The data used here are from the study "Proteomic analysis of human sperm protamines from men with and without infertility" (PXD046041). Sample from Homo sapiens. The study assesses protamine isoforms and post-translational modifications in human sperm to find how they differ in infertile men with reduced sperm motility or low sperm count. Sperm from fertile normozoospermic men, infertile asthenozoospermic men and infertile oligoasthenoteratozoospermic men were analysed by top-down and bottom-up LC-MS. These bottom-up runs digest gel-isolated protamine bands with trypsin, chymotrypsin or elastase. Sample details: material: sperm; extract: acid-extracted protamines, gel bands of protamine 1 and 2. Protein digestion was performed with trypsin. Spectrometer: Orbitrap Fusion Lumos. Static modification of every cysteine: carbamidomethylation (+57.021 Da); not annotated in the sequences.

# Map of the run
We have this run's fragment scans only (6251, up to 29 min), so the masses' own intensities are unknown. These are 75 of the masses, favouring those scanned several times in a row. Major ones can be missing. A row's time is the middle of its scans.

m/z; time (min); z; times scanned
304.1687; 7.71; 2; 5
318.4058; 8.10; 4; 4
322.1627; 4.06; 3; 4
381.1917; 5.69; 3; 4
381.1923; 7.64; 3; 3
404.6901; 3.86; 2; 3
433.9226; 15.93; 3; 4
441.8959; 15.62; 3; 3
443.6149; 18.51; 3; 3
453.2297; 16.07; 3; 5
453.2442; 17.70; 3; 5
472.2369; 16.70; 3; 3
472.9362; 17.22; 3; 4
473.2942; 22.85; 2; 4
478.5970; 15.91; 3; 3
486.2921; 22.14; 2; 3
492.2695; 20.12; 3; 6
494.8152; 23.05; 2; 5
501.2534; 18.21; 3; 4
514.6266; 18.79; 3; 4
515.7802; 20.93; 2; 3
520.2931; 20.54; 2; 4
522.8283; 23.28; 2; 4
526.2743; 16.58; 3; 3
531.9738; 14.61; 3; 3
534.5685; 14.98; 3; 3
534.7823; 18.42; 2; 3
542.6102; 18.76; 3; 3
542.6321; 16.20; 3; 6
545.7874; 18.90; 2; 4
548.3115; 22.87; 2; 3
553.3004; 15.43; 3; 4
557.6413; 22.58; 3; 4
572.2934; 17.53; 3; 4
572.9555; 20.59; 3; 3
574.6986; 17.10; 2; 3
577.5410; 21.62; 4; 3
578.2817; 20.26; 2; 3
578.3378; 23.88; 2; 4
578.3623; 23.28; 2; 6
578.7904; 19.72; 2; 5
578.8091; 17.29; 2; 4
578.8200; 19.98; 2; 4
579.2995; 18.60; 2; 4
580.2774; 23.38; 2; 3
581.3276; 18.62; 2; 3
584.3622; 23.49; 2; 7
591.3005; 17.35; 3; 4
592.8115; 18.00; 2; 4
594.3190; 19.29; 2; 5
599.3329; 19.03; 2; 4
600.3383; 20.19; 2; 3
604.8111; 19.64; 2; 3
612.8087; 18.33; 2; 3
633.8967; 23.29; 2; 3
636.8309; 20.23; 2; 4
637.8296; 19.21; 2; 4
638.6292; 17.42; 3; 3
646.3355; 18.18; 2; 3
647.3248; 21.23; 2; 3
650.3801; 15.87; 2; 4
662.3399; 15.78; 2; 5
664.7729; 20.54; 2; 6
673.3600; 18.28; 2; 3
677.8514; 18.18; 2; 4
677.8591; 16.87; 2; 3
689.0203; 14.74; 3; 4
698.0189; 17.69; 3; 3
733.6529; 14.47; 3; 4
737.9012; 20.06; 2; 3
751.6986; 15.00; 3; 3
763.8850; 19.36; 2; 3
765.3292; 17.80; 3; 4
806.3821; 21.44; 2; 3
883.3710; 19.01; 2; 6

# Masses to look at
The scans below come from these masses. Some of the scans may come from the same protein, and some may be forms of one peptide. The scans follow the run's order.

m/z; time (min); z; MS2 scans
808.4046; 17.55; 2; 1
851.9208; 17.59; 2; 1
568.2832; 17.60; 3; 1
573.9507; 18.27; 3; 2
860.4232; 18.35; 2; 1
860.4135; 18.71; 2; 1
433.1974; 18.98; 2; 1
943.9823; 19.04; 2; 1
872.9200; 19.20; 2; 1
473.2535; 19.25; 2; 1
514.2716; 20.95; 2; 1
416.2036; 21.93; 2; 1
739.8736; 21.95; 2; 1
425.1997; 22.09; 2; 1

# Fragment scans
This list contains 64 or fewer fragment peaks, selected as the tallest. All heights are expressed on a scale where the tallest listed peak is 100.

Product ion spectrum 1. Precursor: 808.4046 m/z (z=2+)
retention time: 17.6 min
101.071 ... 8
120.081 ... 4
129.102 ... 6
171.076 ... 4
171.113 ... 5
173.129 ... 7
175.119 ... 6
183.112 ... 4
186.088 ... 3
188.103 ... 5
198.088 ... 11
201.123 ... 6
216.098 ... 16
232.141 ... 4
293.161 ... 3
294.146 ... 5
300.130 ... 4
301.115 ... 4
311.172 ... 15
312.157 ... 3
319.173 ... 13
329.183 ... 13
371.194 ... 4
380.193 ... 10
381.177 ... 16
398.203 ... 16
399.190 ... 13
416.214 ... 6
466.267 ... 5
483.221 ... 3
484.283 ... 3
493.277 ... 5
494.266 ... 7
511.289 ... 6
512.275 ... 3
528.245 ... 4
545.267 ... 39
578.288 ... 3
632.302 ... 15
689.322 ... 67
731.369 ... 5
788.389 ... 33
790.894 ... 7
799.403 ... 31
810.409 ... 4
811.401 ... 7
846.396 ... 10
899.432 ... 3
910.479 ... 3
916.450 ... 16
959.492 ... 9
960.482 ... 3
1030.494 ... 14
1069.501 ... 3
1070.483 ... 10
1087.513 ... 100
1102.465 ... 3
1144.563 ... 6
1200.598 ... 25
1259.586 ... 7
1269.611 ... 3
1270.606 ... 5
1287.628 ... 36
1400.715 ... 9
Sequence: QSLSIGNQVGSPESGR (very strong)
Source protein: Acrosin-binding protein (ACRBP, Q8NEB7)
Identified fragments:
101.071 a1
171.113 int IG
173.129 int SL-CO
175.119 y1
183.112 int SL-H2O
188.103 a2
198.088 b2-H2O
201.123 int SL
216.098 b2
232.141 y2
300.130 int GNQ
311.172 b3-H2O
312.157 b3-NH3
319.173 y3
329.183 b3
398.203 b4-H2O
399.190 b4-NH3
416.214 b4
511.289 b5-H2O
512.275 b5-NH3
528.245 y5-NH3
545.267 y5
632.302 y6
689.322 y7
788.389 y8
799.403 parent-H2O 2+
810.409 b8-H2O
811.401 b8-NH3
916.450 y9
1030.494 y10
1069.501 y11-H2O
1070.483 y11-NH3
1087.513 y11
1200.598 y12
1269.611 y13-H2O
1270.606 y13-NH3
1287.628 y13
1400.715 y14

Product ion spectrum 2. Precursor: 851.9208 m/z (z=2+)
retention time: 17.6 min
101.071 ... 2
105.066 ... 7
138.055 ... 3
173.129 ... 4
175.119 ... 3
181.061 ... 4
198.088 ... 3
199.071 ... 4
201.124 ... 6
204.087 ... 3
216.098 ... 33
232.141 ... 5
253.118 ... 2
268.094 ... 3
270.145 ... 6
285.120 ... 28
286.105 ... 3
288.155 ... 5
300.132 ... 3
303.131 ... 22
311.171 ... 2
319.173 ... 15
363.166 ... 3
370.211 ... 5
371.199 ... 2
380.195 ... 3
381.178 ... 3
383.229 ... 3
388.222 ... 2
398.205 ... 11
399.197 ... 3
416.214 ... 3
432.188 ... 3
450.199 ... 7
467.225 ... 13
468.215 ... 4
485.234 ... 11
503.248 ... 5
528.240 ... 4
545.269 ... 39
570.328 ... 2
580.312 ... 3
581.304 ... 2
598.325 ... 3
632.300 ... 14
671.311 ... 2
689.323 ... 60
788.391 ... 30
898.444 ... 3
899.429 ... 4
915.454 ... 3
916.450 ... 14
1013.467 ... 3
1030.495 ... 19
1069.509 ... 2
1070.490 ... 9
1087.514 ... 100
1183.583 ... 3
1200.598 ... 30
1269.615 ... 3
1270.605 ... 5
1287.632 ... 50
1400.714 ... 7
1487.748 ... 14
Against scan 1, the neutral mass is about 87.03 Da heavier. Recurring here: scan 1's y7, y8, y9, y10, y11, y12, y13 and y14. Moved by the same mass: scan 1's b2 to 303.131 (b3 here), b3 to 416.214 (b4 here), b4 to 503.248 (b5 here).
Sequence: SQSLSIGNQVGSPESGR (very strong)
Source protein: Acrosin-binding protein (ACRBP, Q8NEB7)
Identified fragments:
101.071 Q immonium
173.129 int SL-CO
175.119 y1
198.088 b2-H2O
199.071 b2-NH3
201.124 int SL
216.098 b2
232.141 y2
270.145 int SLS-H2O
285.120 b3-H2O
286.105 b3-NH3
288.155 int SLS
300.132 int GNQ
303.131 b3
319.173 y3
388.222 a4
398.205 b4-H2O
399.197 int GNQV
416.214 b4
485.234 b5-H2O
503.248 b5
528.240 y5-NH3
545.269 y5
598.325 b6-H2O
632.300 y6
671.311 y7-H2O
689.323 y7
788.391 y8
899.429 y9-NH3
915.454 b9
916.450 y9
1013.467 y10-NH3
1030.495 y10
1069.509 y11-H2O
1070.490 y11-NH3
1087.514 y11
1183.583 y12-NH3
1200.598 y12
1269.615 y13-H2O
1270.605 y13-NH3
1287.632 y13
1400.714 y14
1487.748 y15

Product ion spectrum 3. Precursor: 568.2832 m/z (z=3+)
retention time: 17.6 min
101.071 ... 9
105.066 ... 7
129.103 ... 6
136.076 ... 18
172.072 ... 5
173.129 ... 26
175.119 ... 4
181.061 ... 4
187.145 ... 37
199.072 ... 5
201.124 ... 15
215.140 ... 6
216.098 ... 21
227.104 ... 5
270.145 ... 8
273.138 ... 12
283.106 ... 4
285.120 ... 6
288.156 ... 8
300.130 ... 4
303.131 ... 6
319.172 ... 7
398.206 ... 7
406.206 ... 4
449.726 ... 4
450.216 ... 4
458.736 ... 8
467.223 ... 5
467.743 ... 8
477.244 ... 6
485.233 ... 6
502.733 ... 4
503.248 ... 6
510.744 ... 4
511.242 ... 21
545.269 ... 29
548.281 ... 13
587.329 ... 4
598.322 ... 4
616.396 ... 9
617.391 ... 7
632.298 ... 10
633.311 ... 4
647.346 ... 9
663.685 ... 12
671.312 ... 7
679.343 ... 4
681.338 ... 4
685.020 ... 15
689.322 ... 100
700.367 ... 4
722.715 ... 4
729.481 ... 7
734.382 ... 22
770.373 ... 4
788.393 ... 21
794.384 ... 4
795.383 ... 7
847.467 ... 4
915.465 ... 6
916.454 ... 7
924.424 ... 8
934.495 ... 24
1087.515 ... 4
The same neutral mass as scan 2, at another charge and at about the same time. Shared peaks include that scan's y1, y3, y5, y6, y7, y8, y9 and y11.
Sequence: SQSLSIGNQVGSPESGR (very strong)
Source protein: Acrosin-binding protein (ACRBP, Q8NEB7)
Identified fragments:
101.071 Q immonium
172.072 int GN
173.129 int SL-CO
175.119 y1
199.072 b2-NH3
201.124 int SL
216.098 b2
227.104 int PE
270.145 int SLS-H2O
273.138 y5 2+
285.120 b3-H2O
288.156 int SLS
300.130 int GNQ
303.131 b3
319.172 y3
398.206 b4-H2O
449.726 y9-H2O 2+
450.216 y9-NH3 2+
485.233 b5-H2O
503.248 b5
545.269 y5
598.322 b6-H2O
632.298 y6
671.312 y7-H2O
689.322 y7
770.373 b8-NH3
788.393 y8
916.454 y9
1087.515 y11

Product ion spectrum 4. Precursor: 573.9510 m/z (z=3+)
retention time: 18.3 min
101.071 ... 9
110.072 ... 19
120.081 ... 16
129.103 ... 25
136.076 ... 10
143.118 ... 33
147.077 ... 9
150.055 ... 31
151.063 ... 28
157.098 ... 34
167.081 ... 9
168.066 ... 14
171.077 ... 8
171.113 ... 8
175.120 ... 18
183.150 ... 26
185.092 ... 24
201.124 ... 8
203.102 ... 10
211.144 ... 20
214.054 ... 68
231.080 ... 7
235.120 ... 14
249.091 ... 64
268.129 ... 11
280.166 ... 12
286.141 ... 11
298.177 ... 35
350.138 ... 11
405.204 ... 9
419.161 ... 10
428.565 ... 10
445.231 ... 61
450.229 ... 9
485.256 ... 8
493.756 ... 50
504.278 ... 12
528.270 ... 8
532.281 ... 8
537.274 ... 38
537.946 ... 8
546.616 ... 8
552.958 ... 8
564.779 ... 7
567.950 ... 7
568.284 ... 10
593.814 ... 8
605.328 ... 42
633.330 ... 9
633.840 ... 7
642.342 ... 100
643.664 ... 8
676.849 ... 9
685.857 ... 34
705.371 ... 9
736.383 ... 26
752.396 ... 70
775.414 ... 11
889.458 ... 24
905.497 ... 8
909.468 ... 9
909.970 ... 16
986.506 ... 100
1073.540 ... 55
Sequence: TM(+15.99)TSPISPHFTVTER (very strong)
Source protein: Acrosin-binding protein (ACRBP, Q8NEB7)
Identified fragments:
110.072 H immonium
120.081 F immonium
175.120 y1
183.150 int PI-CO
185.092 b2-CH4SO
201.124 int IS
211.144 int PI
231.080 b2-H2O
235.120 int PH
249.091 b2
280.166 int SPI-H2O
286.141 b3-CH4SO
298.177 int SPI
350.138 b3
419.161 b4-H2O
445.231 y7 2+
493.756 y8 2+
504.278 y4
528.270 y9-H2O 2+
537.274 y9 2+
567.950 parent-H2O 3+
568.284 parent-H2O 3+ 13C
593.814 y10 2+
605.328 y5
633.330 y11-H2O 2+
642.342 y11 2+
676.849 y12-H2O 2+
685.857 y12 2+
736.383 y13 2+
752.396 y6
889.458 y7
986.506 y8
1073.540 y9

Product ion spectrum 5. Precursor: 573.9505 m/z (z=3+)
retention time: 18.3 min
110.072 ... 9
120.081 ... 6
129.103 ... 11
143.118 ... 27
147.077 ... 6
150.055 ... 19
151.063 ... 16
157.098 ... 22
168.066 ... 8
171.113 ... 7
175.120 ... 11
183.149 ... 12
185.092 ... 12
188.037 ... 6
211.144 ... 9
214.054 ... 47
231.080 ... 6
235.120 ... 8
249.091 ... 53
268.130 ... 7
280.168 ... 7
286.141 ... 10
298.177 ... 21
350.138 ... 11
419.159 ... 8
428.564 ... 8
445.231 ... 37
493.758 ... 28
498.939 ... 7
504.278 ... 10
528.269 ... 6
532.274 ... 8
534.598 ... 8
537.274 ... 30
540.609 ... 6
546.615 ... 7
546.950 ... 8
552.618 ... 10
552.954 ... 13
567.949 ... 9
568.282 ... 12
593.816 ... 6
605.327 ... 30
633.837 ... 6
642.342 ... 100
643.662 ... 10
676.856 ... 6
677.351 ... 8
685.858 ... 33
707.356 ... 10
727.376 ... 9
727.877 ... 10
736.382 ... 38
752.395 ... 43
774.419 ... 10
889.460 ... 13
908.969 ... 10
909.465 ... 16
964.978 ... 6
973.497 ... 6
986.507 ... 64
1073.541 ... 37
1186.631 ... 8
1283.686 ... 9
The same precursor as scan 4 and at about the same time. Recurring here: that scan's y8, y8 2+, y9, y9 2+, y10 2+, y11 2+, y12 2+ and y13 2+.
Sequence: TM(+15.99)TSPISPHFTVTER (very strong)
Source protein: Acrosin-binding protein (ACRBP, Q8NEB7)
Identified fragments:
110.072 H immonium
120.081 F immonium
175.120 y1
183.149 int PI-CO
185.092 b2-CH4SO
211.144 int PI
231.080 b2-H2O
235.120 int PH
249.091 b2
280.168 int SPI-H2O
286.141 b3-CH4SO
298.177 int SPI
350.138 b3
419.159 b4-H2O
445.231 y7 2+
493.758 y8 2+
504.278 y4
528.269 y9-H2O 2+
537.274 y9 2+
552.618 parent-CH4SO 3+
552.954 parent-CH4SO 3+ 13C
567.949 parent-H2O 3+
568.282 parent-NH3 3+
593.816 y10 2+
605.327 y5
642.342 y11 2+
676.856 y12-H2O 2+
677.351 y12-NH3 2+
685.858 y12 2+
727.376 y13-H2O 2+
727.877 y13-H2O 2+ 13C
736.382 y13 2+
752.395 y6
889.460 y7
986.507 y8
1073.541 y9
1186.631 y10
1283.686 y11

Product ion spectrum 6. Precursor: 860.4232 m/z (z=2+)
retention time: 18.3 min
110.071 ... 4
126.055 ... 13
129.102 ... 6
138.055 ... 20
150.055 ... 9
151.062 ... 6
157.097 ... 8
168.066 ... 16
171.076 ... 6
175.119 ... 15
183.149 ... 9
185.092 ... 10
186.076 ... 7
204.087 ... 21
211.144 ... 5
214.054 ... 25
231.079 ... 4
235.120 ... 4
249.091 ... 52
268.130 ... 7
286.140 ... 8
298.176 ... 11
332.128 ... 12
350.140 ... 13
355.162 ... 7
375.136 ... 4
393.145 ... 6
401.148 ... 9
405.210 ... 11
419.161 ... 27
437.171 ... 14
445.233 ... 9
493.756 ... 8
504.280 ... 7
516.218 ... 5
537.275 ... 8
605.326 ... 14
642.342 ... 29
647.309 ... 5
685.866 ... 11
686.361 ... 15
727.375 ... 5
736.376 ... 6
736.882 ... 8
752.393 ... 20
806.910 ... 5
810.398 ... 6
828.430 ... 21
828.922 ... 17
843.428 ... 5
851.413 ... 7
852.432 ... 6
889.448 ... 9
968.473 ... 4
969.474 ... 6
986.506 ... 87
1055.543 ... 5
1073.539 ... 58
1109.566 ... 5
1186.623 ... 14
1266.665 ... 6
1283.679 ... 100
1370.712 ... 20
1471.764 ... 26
Same neutral mass as scan 4, at another charge and at about the same time. Recurring here: scan 4's y7 2+, y8, y8 2+, y9, y9 2+, y11 2+, y12 2+ and y13 2+.
Sequence: TM(+15.99)TSPISPHFTVTER (very strong)
Source protein: Acrosin-binding protein (ACRBP, Q8NEB7)
Identified fragments:
110.071 H immonium
175.119 y1
183.149 int PI-CO
185.092 b2-CH4SO
211.144 int PI
231.079 b2-H2O
235.120 int PH
249.091 b2
286.140 b3-CH4SO
298.176 int SPI
332.128 b3-H2O
350.140 b3
405.210 y3
419.161 b4-H2O
437.171 b4
445.233 y7 2+
493.756 y8 2+
504.280 y4
516.218 b5-H2O
537.275 y9 2+
605.326 y5
642.342 y11 2+
647.309 b6
685.866 y12 2+
727.375 y13-H2O 2+
736.376 y13 2+
736.882 y13 2+ 13C
752.393 y6
828.430 parent-CH4SO 2+
851.413 parent-H2O 2+
889.448 y7
969.474 y8-NH3
986.506 y8
1055.543 y9-H2O
1073.539 y9
1186.623 y10
1266.665 y11-NH3
1283.679 y11
1370.712 y12
1471.764 y13

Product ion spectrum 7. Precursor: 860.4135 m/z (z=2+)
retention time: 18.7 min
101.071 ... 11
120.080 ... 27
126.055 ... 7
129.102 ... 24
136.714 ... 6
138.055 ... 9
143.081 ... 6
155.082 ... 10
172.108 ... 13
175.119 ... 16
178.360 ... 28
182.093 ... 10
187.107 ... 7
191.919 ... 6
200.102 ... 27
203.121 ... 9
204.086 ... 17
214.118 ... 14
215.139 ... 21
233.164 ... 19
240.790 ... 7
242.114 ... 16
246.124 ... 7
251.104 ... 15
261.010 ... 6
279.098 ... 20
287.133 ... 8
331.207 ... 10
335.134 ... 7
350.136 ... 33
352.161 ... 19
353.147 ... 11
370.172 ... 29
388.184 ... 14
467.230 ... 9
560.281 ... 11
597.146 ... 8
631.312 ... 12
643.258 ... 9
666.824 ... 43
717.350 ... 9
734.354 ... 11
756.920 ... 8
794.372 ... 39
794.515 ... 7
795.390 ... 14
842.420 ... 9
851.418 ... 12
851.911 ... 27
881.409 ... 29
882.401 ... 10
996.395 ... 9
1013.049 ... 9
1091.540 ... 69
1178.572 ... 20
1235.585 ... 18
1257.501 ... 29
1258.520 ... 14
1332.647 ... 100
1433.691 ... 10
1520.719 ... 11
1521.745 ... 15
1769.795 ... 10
Sequence: QASTPGSPLSPTEYER (very strong)
Source protein: Acrosin-binding protein (ACRBP, Q8NEB7)
Identified fragments:
101.071 a1
155.082 int PG
172.108 a2
175.119 y1
182.093 b2-H2O
200.102 b2
242.114 int PGS
287.133 b3
370.172 b4-H2O
388.184 b4
467.230 y3
666.824 y12 2+
717.350 y13 2+
794.372 y6
851.418 parent-H2O 2+
851.911 parent-NH3 2+
881.409 y7
1091.540 y9
1178.572 y10
1235.585 y11
1332.647 y12
1433.691 y13
1520.719 y14

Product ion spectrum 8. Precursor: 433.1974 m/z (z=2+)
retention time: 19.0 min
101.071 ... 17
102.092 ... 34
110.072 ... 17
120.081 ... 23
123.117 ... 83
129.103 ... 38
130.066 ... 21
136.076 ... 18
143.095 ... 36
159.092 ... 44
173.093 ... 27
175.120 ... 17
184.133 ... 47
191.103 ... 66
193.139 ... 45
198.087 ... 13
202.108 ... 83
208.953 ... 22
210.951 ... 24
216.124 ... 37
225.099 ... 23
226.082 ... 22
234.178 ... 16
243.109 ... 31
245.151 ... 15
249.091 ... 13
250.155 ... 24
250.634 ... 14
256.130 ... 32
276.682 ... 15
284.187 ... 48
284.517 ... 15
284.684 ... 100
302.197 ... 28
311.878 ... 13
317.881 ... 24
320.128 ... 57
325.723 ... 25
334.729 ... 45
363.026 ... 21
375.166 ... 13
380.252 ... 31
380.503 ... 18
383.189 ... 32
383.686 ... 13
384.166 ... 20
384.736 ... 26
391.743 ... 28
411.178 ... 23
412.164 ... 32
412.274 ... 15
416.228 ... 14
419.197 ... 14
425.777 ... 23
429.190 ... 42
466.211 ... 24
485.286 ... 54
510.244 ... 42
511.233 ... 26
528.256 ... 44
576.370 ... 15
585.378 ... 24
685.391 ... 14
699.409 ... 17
Sequence: QNWVM(+15.99)TA (very strong)
Source protein: Chymotrypsin-like elastase family member 1 (CELA1, Q9UNI1)
Identified fragments:
101.071 a1
159.092 W immonium
173.093 y2-H2O
191.103 y2
225.099 b2-H2O
226.082 b2-NH3
243.109 b2
320.128 y3-H2O
411.178 b3-H2O
412.164 b3-NH3
419.197 y4-H2O
429.190 b3
510.244 b4-H2O
511.233 b4-NH3
528.256 b4

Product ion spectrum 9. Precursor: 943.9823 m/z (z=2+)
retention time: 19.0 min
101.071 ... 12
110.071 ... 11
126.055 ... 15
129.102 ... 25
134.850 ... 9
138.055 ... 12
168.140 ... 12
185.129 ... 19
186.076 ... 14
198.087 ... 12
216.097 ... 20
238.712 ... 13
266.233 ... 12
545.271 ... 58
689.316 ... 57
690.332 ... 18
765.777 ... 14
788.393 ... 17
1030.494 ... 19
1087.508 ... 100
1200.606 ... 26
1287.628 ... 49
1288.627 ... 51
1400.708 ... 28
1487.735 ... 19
Relative to scan 3, the neutral mass is about 184.12 Da heavier. The peaks in common include scan 3's y5, y7, y8 and y11.
Sequence: LASQSLSIGNQVGSPESGR (very strong)
Source protein: Acrosin-binding protein (ACRBP, Q8NEB7)
Identified fragments:
101.071 Q immonium
185.129 b2
198.087 int SQ-H2O
216.097 int SQ
545.271 y5
689.316 y7
788.393 y8
1030.494 y10
1087.508 y11
1200.606 y12
1287.628 y13
1288.627 y13 13C
1400.708 y14
1487.735 y15

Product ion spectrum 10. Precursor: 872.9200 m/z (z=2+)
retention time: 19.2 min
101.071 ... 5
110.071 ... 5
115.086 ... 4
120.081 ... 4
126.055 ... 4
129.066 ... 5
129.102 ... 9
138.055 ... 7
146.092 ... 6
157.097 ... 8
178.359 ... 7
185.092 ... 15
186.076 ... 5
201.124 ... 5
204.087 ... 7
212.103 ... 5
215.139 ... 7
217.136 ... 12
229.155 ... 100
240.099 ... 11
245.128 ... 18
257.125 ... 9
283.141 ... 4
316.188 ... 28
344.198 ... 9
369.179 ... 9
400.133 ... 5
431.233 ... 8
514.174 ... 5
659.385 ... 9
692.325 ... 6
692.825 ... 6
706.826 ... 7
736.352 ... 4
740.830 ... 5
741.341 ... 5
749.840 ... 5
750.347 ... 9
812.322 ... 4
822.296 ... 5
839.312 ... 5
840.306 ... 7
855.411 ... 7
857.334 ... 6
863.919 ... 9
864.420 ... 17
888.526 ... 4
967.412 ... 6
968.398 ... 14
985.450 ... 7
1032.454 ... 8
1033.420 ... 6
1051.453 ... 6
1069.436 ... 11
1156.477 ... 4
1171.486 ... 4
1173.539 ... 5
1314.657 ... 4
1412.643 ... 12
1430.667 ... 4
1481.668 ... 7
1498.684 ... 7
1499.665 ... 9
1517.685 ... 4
Sequence: QQCDTSHKTPFVSPL (strong)
Source protein: Acrosin-binding protein (ACRBP, Q8NEB7)
Identified fragments:
101.071 a1
110.071 H immonium
120.081 F immonium
157.097 int SP-CO
185.092 int SP
217.136 int PF-CO
229.155 y2
240.099 b2-NH3
245.128 int PF
257.125 b2
316.188 y3
344.198 int PFV
400.133 b3-NH3
431.233 int PFVS
514.174 b4-H2O
659.385 y6
706.826 b12-NH3 2+
736.352 y13-NH3 2+
749.840 b13-H2O 2+
750.347 b13-NH3 2+
839.312 b7-H2O
840.306 b7-NH3
857.334 b7
863.919 parent-H2O 2+
864.420 parent-NH3 2+
888.526 y8
967.412 b8-H2O
968.398 b8-NH3
1069.436 b9-NH3
1412.643 b12-NH3
1498.684 b13-H2O
1499.665 b13-NH3

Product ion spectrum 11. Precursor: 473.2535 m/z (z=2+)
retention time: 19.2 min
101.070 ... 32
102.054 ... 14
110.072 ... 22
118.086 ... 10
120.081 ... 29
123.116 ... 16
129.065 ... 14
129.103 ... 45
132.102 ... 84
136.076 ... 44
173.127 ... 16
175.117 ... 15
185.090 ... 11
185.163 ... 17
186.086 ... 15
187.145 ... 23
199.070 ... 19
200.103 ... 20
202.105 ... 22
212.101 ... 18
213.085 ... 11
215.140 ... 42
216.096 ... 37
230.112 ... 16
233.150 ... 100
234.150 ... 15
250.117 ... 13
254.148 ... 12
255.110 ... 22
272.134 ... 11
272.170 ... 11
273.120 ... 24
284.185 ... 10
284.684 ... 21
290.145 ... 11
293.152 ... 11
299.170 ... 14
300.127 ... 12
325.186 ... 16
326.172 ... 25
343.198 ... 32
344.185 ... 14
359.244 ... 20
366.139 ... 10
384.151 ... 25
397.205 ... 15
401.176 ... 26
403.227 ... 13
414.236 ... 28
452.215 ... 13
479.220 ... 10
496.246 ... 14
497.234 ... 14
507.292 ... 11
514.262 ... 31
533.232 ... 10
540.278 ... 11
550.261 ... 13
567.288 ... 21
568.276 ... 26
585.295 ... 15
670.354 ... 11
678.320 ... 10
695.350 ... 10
Sequence: TNGQLAQTL (very strong)
Source protein: Chymotrypsin-like elastase family member 1 (CELA1, Q9UNI1)
Identified fragments:
101.070 Q immonium
132.102 y1
186.086 int GQ
199.070 b2-NH3
200.103 int AQ
212.101 int QT-H2O
215.140 y2-H2O
216.096 b2
230.112 int QT
233.150 y2
255.110 b3-H2O
273.120 b3
299.170 int GQL
343.198 y3-H2O
344.185 y3-NH3
384.151 b4-NH3
401.176 b4
414.236 y4-H2O
496.246 b5-H2O
497.234 b5-NH3
514.262 b5
567.288 b6-H2O
568.276 b6-NH3
585.295 b6
695.350 b7-H2O

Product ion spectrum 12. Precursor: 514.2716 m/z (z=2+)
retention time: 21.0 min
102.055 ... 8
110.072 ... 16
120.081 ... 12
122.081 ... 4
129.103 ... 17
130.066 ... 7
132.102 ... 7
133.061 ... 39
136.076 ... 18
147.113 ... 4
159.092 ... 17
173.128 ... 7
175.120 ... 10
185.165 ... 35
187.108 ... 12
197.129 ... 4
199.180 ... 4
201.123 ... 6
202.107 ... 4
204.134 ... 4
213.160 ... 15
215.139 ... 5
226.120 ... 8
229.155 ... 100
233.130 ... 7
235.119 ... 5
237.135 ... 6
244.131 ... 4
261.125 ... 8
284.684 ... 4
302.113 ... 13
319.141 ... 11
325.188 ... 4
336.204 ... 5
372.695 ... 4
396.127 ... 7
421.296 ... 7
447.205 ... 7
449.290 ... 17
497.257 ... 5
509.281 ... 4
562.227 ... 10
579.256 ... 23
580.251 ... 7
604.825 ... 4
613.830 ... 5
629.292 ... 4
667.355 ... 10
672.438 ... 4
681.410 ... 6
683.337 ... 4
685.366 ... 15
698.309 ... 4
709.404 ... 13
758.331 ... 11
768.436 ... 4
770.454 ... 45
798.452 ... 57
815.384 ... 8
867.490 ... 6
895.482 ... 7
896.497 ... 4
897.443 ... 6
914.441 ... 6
Sequence: IVVHPYWN (strong)
Source protein: Chymotrypsin-like elastase family member 1 (CELA1, Q9UNI1)
Identified fragments:
110.072 H immonium
133.061 y1
136.076 Y immonium
159.092 W immonium
185.165 a2
213.160 b2
302.113 y2-NH3
319.141 y2
336.204 int VVH
421.296 a4
447.205 int PYW
449.290 b4
562.227 y4-NH3
579.256 y4
681.410 a6
709.404 b6
815.384 y6
867.490 a7
895.482 b7
914.441 y7

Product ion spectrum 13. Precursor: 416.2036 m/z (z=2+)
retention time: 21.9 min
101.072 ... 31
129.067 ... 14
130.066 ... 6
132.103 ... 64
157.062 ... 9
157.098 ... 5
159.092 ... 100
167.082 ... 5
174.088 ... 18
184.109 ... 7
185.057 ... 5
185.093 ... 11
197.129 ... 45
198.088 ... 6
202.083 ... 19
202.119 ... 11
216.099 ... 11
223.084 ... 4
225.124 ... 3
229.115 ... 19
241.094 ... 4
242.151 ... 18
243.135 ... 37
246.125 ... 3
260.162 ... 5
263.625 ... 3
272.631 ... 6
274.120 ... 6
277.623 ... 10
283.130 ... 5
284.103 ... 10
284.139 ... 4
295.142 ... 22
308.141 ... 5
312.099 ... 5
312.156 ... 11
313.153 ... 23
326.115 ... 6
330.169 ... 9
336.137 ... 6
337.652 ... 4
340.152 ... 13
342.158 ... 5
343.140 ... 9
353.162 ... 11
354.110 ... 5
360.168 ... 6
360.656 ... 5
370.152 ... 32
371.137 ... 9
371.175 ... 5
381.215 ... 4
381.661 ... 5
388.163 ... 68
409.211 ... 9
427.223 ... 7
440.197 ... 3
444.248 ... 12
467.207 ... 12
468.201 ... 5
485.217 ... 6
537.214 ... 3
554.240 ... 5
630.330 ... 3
Sequence: NSWPSQI (strong)
Source protein: Chymotrypsin-like elastase family member 1 (CELA1, Q9UNI1)
Identified fragments:
101.072 Q immonium
132.103 y1
157.098 int PS-CO
159.092 W immonium
167.082 int PS-H2O
174.088 a2
185.057 b2-NH3
185.093 int PS
198.088 int SQ-H2O
202.083 b2
216.099 int SQ
242.151 y2-H2O
243.135 y2-NH3
246.125 int SW-CO
260.162 y2
274.120 int SW
284.139 int WP
295.142 int PSQ-H2O
313.153 int PSQ
330.169 y3-NH3
353.162 int SWP-H2O
360.168 a3
370.152 b3-H2O
371.137 b3-NH3
371.175 int SWP
388.163 b3
427.223 y4-NH3
444.248 y4
467.207 b4-H2O
485.217 b4
554.240 b5-H2O
630.330 y5

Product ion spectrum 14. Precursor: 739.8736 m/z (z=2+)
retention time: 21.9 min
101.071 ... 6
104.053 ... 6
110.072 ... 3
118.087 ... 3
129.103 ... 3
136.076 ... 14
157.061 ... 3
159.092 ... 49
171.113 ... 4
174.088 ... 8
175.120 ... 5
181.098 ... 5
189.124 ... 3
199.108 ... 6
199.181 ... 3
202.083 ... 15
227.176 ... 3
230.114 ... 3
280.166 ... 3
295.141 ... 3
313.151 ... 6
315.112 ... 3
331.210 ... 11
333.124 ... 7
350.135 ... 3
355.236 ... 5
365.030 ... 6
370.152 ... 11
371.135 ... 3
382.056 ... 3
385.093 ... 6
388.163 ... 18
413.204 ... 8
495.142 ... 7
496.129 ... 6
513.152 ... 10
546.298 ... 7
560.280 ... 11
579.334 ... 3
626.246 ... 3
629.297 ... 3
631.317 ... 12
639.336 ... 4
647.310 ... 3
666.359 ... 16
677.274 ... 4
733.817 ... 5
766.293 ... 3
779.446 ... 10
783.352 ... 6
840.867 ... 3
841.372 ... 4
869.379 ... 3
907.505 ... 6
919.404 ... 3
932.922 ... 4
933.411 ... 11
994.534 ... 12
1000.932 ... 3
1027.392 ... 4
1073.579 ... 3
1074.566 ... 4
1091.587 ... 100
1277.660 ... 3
Compared with scan 13, this peptide measures about 647.34 Da heavier. Recurring here: that scan's b2 and b3. Moved by the same mass: that scan's y1 to 779.446 (y6 here), y2 to 907.505 (y7 here), y4 to 1091.587 (y9 here), y5 to 1277.660 (y10 here).
Sequence: NSWPSQISLQYR (very strong)
Source protein: Chymotrypsin-like elastase family member 1 (CELA1, Q9UNI1)
Identified fragments:
101.071 Q immonium
136.076 Y immonium
159.092 W immonium
174.088 a2
175.120 y1
202.083 b2
295.141 int PSQ-H2O
313.151 int PSQ
370.152 b3-H2O
371.135 b3-NH3
388.163 b3
546.298 y9 2+
639.336 y10 2+
666.359 y5
779.446 y6
907.505 y7
994.534 y8
1073.579 y9-H2O
1074.566 y9-NH3
1091.587 y9
1277.660 y10

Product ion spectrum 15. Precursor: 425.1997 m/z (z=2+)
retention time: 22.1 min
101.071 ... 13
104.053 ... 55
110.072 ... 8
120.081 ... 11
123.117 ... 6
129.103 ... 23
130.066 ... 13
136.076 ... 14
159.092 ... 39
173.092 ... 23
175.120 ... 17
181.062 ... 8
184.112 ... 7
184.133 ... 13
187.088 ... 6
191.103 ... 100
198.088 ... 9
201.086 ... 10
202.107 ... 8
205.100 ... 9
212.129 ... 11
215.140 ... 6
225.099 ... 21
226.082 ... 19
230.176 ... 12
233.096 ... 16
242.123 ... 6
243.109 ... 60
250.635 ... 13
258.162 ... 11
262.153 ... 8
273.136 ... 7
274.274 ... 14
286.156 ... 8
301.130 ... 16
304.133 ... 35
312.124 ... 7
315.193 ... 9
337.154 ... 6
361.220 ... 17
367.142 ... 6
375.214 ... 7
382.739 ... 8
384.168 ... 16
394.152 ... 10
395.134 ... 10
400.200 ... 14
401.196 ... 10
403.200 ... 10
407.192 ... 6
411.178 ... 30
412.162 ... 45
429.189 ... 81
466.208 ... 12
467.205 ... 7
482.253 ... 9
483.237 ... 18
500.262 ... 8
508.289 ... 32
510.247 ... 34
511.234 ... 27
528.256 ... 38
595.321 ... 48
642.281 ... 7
Against scan 8, this peptide measures about 16.00 Da lighter. Shared peaks include scan 8's b2, b3, b4 and y2.
Sequence: QNWVMTA (strong)
Source protein: Chymotrypsin-like elastase family member 1 (CELA1, Q9UNI1)
Identified fragments:
101.071 a1
104.053 M immonium
159.092 W immonium
173.092 y2-H2O
191.103 y2
205.100 int MT-CO
225.099 b2-H2O
226.082 b2-NH3
233.096 int MT
243.109 b2
258.162 int WV-CO
273.136 int NW-CO
286.156 int WV
301.130 int NW
304.133 y3-H2O
400.200 int NWV
401.196 a3
403.200 y4-H2O
411.178 b3-H2O
412.162 b3-NH3
429.189 b3
500.262 a4
510.247 b4-H2O
511.234 b4-NH3
528.256 b4
642.281 b5-NH3

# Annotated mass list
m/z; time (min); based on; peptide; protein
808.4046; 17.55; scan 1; QSLSIGNQVGSPESGR; ACRBP
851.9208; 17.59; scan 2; SQSLSIGNQVGSPESGR; ACRBP
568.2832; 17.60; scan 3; SQSLSIGNQVGSPESGR; ACRBP
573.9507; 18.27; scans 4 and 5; TM(+15.99)TSPISPHFTVTER; ACRBP
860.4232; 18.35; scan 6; TM(+15.99)TSPISPHFTVTER; ACRBP
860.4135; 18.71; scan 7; QASTPGSPLSPTEYER; ACRBP
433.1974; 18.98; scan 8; QNWVM(+15.99)TA; CELA1
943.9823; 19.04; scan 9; LASQSLSIGNQVGSPESGR; ACRBP
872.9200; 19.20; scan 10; QQCDTSHKTPFVSPL; ACRBP
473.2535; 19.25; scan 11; TNGQLAQTL; CELA1
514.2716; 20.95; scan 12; IVVHPYWN; CELA1
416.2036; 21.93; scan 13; NSWPSQI; CELA1
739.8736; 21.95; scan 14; NSWPSQISLQYR; CELA1
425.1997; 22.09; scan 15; QNWVMTA; CELA1

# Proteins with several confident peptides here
- Scans 1, 2, 3, 4, 5, 6, 7, 9 and 10: 6 peptides of Acrosin-binding protein (ACRBP, Q8NEB7). These scans cover residues 30-45, 148-162 and 394-427 of its 543 residues.
- Scans 8, 11, 12, 13, 14 and 15: 5 peptides of Chymotrypsin-like elastase family member 1 (CELA1, Q9UNI1). These scans cover residues 28-39, 55-61, 95-102 and 155-163 of its 258 residues.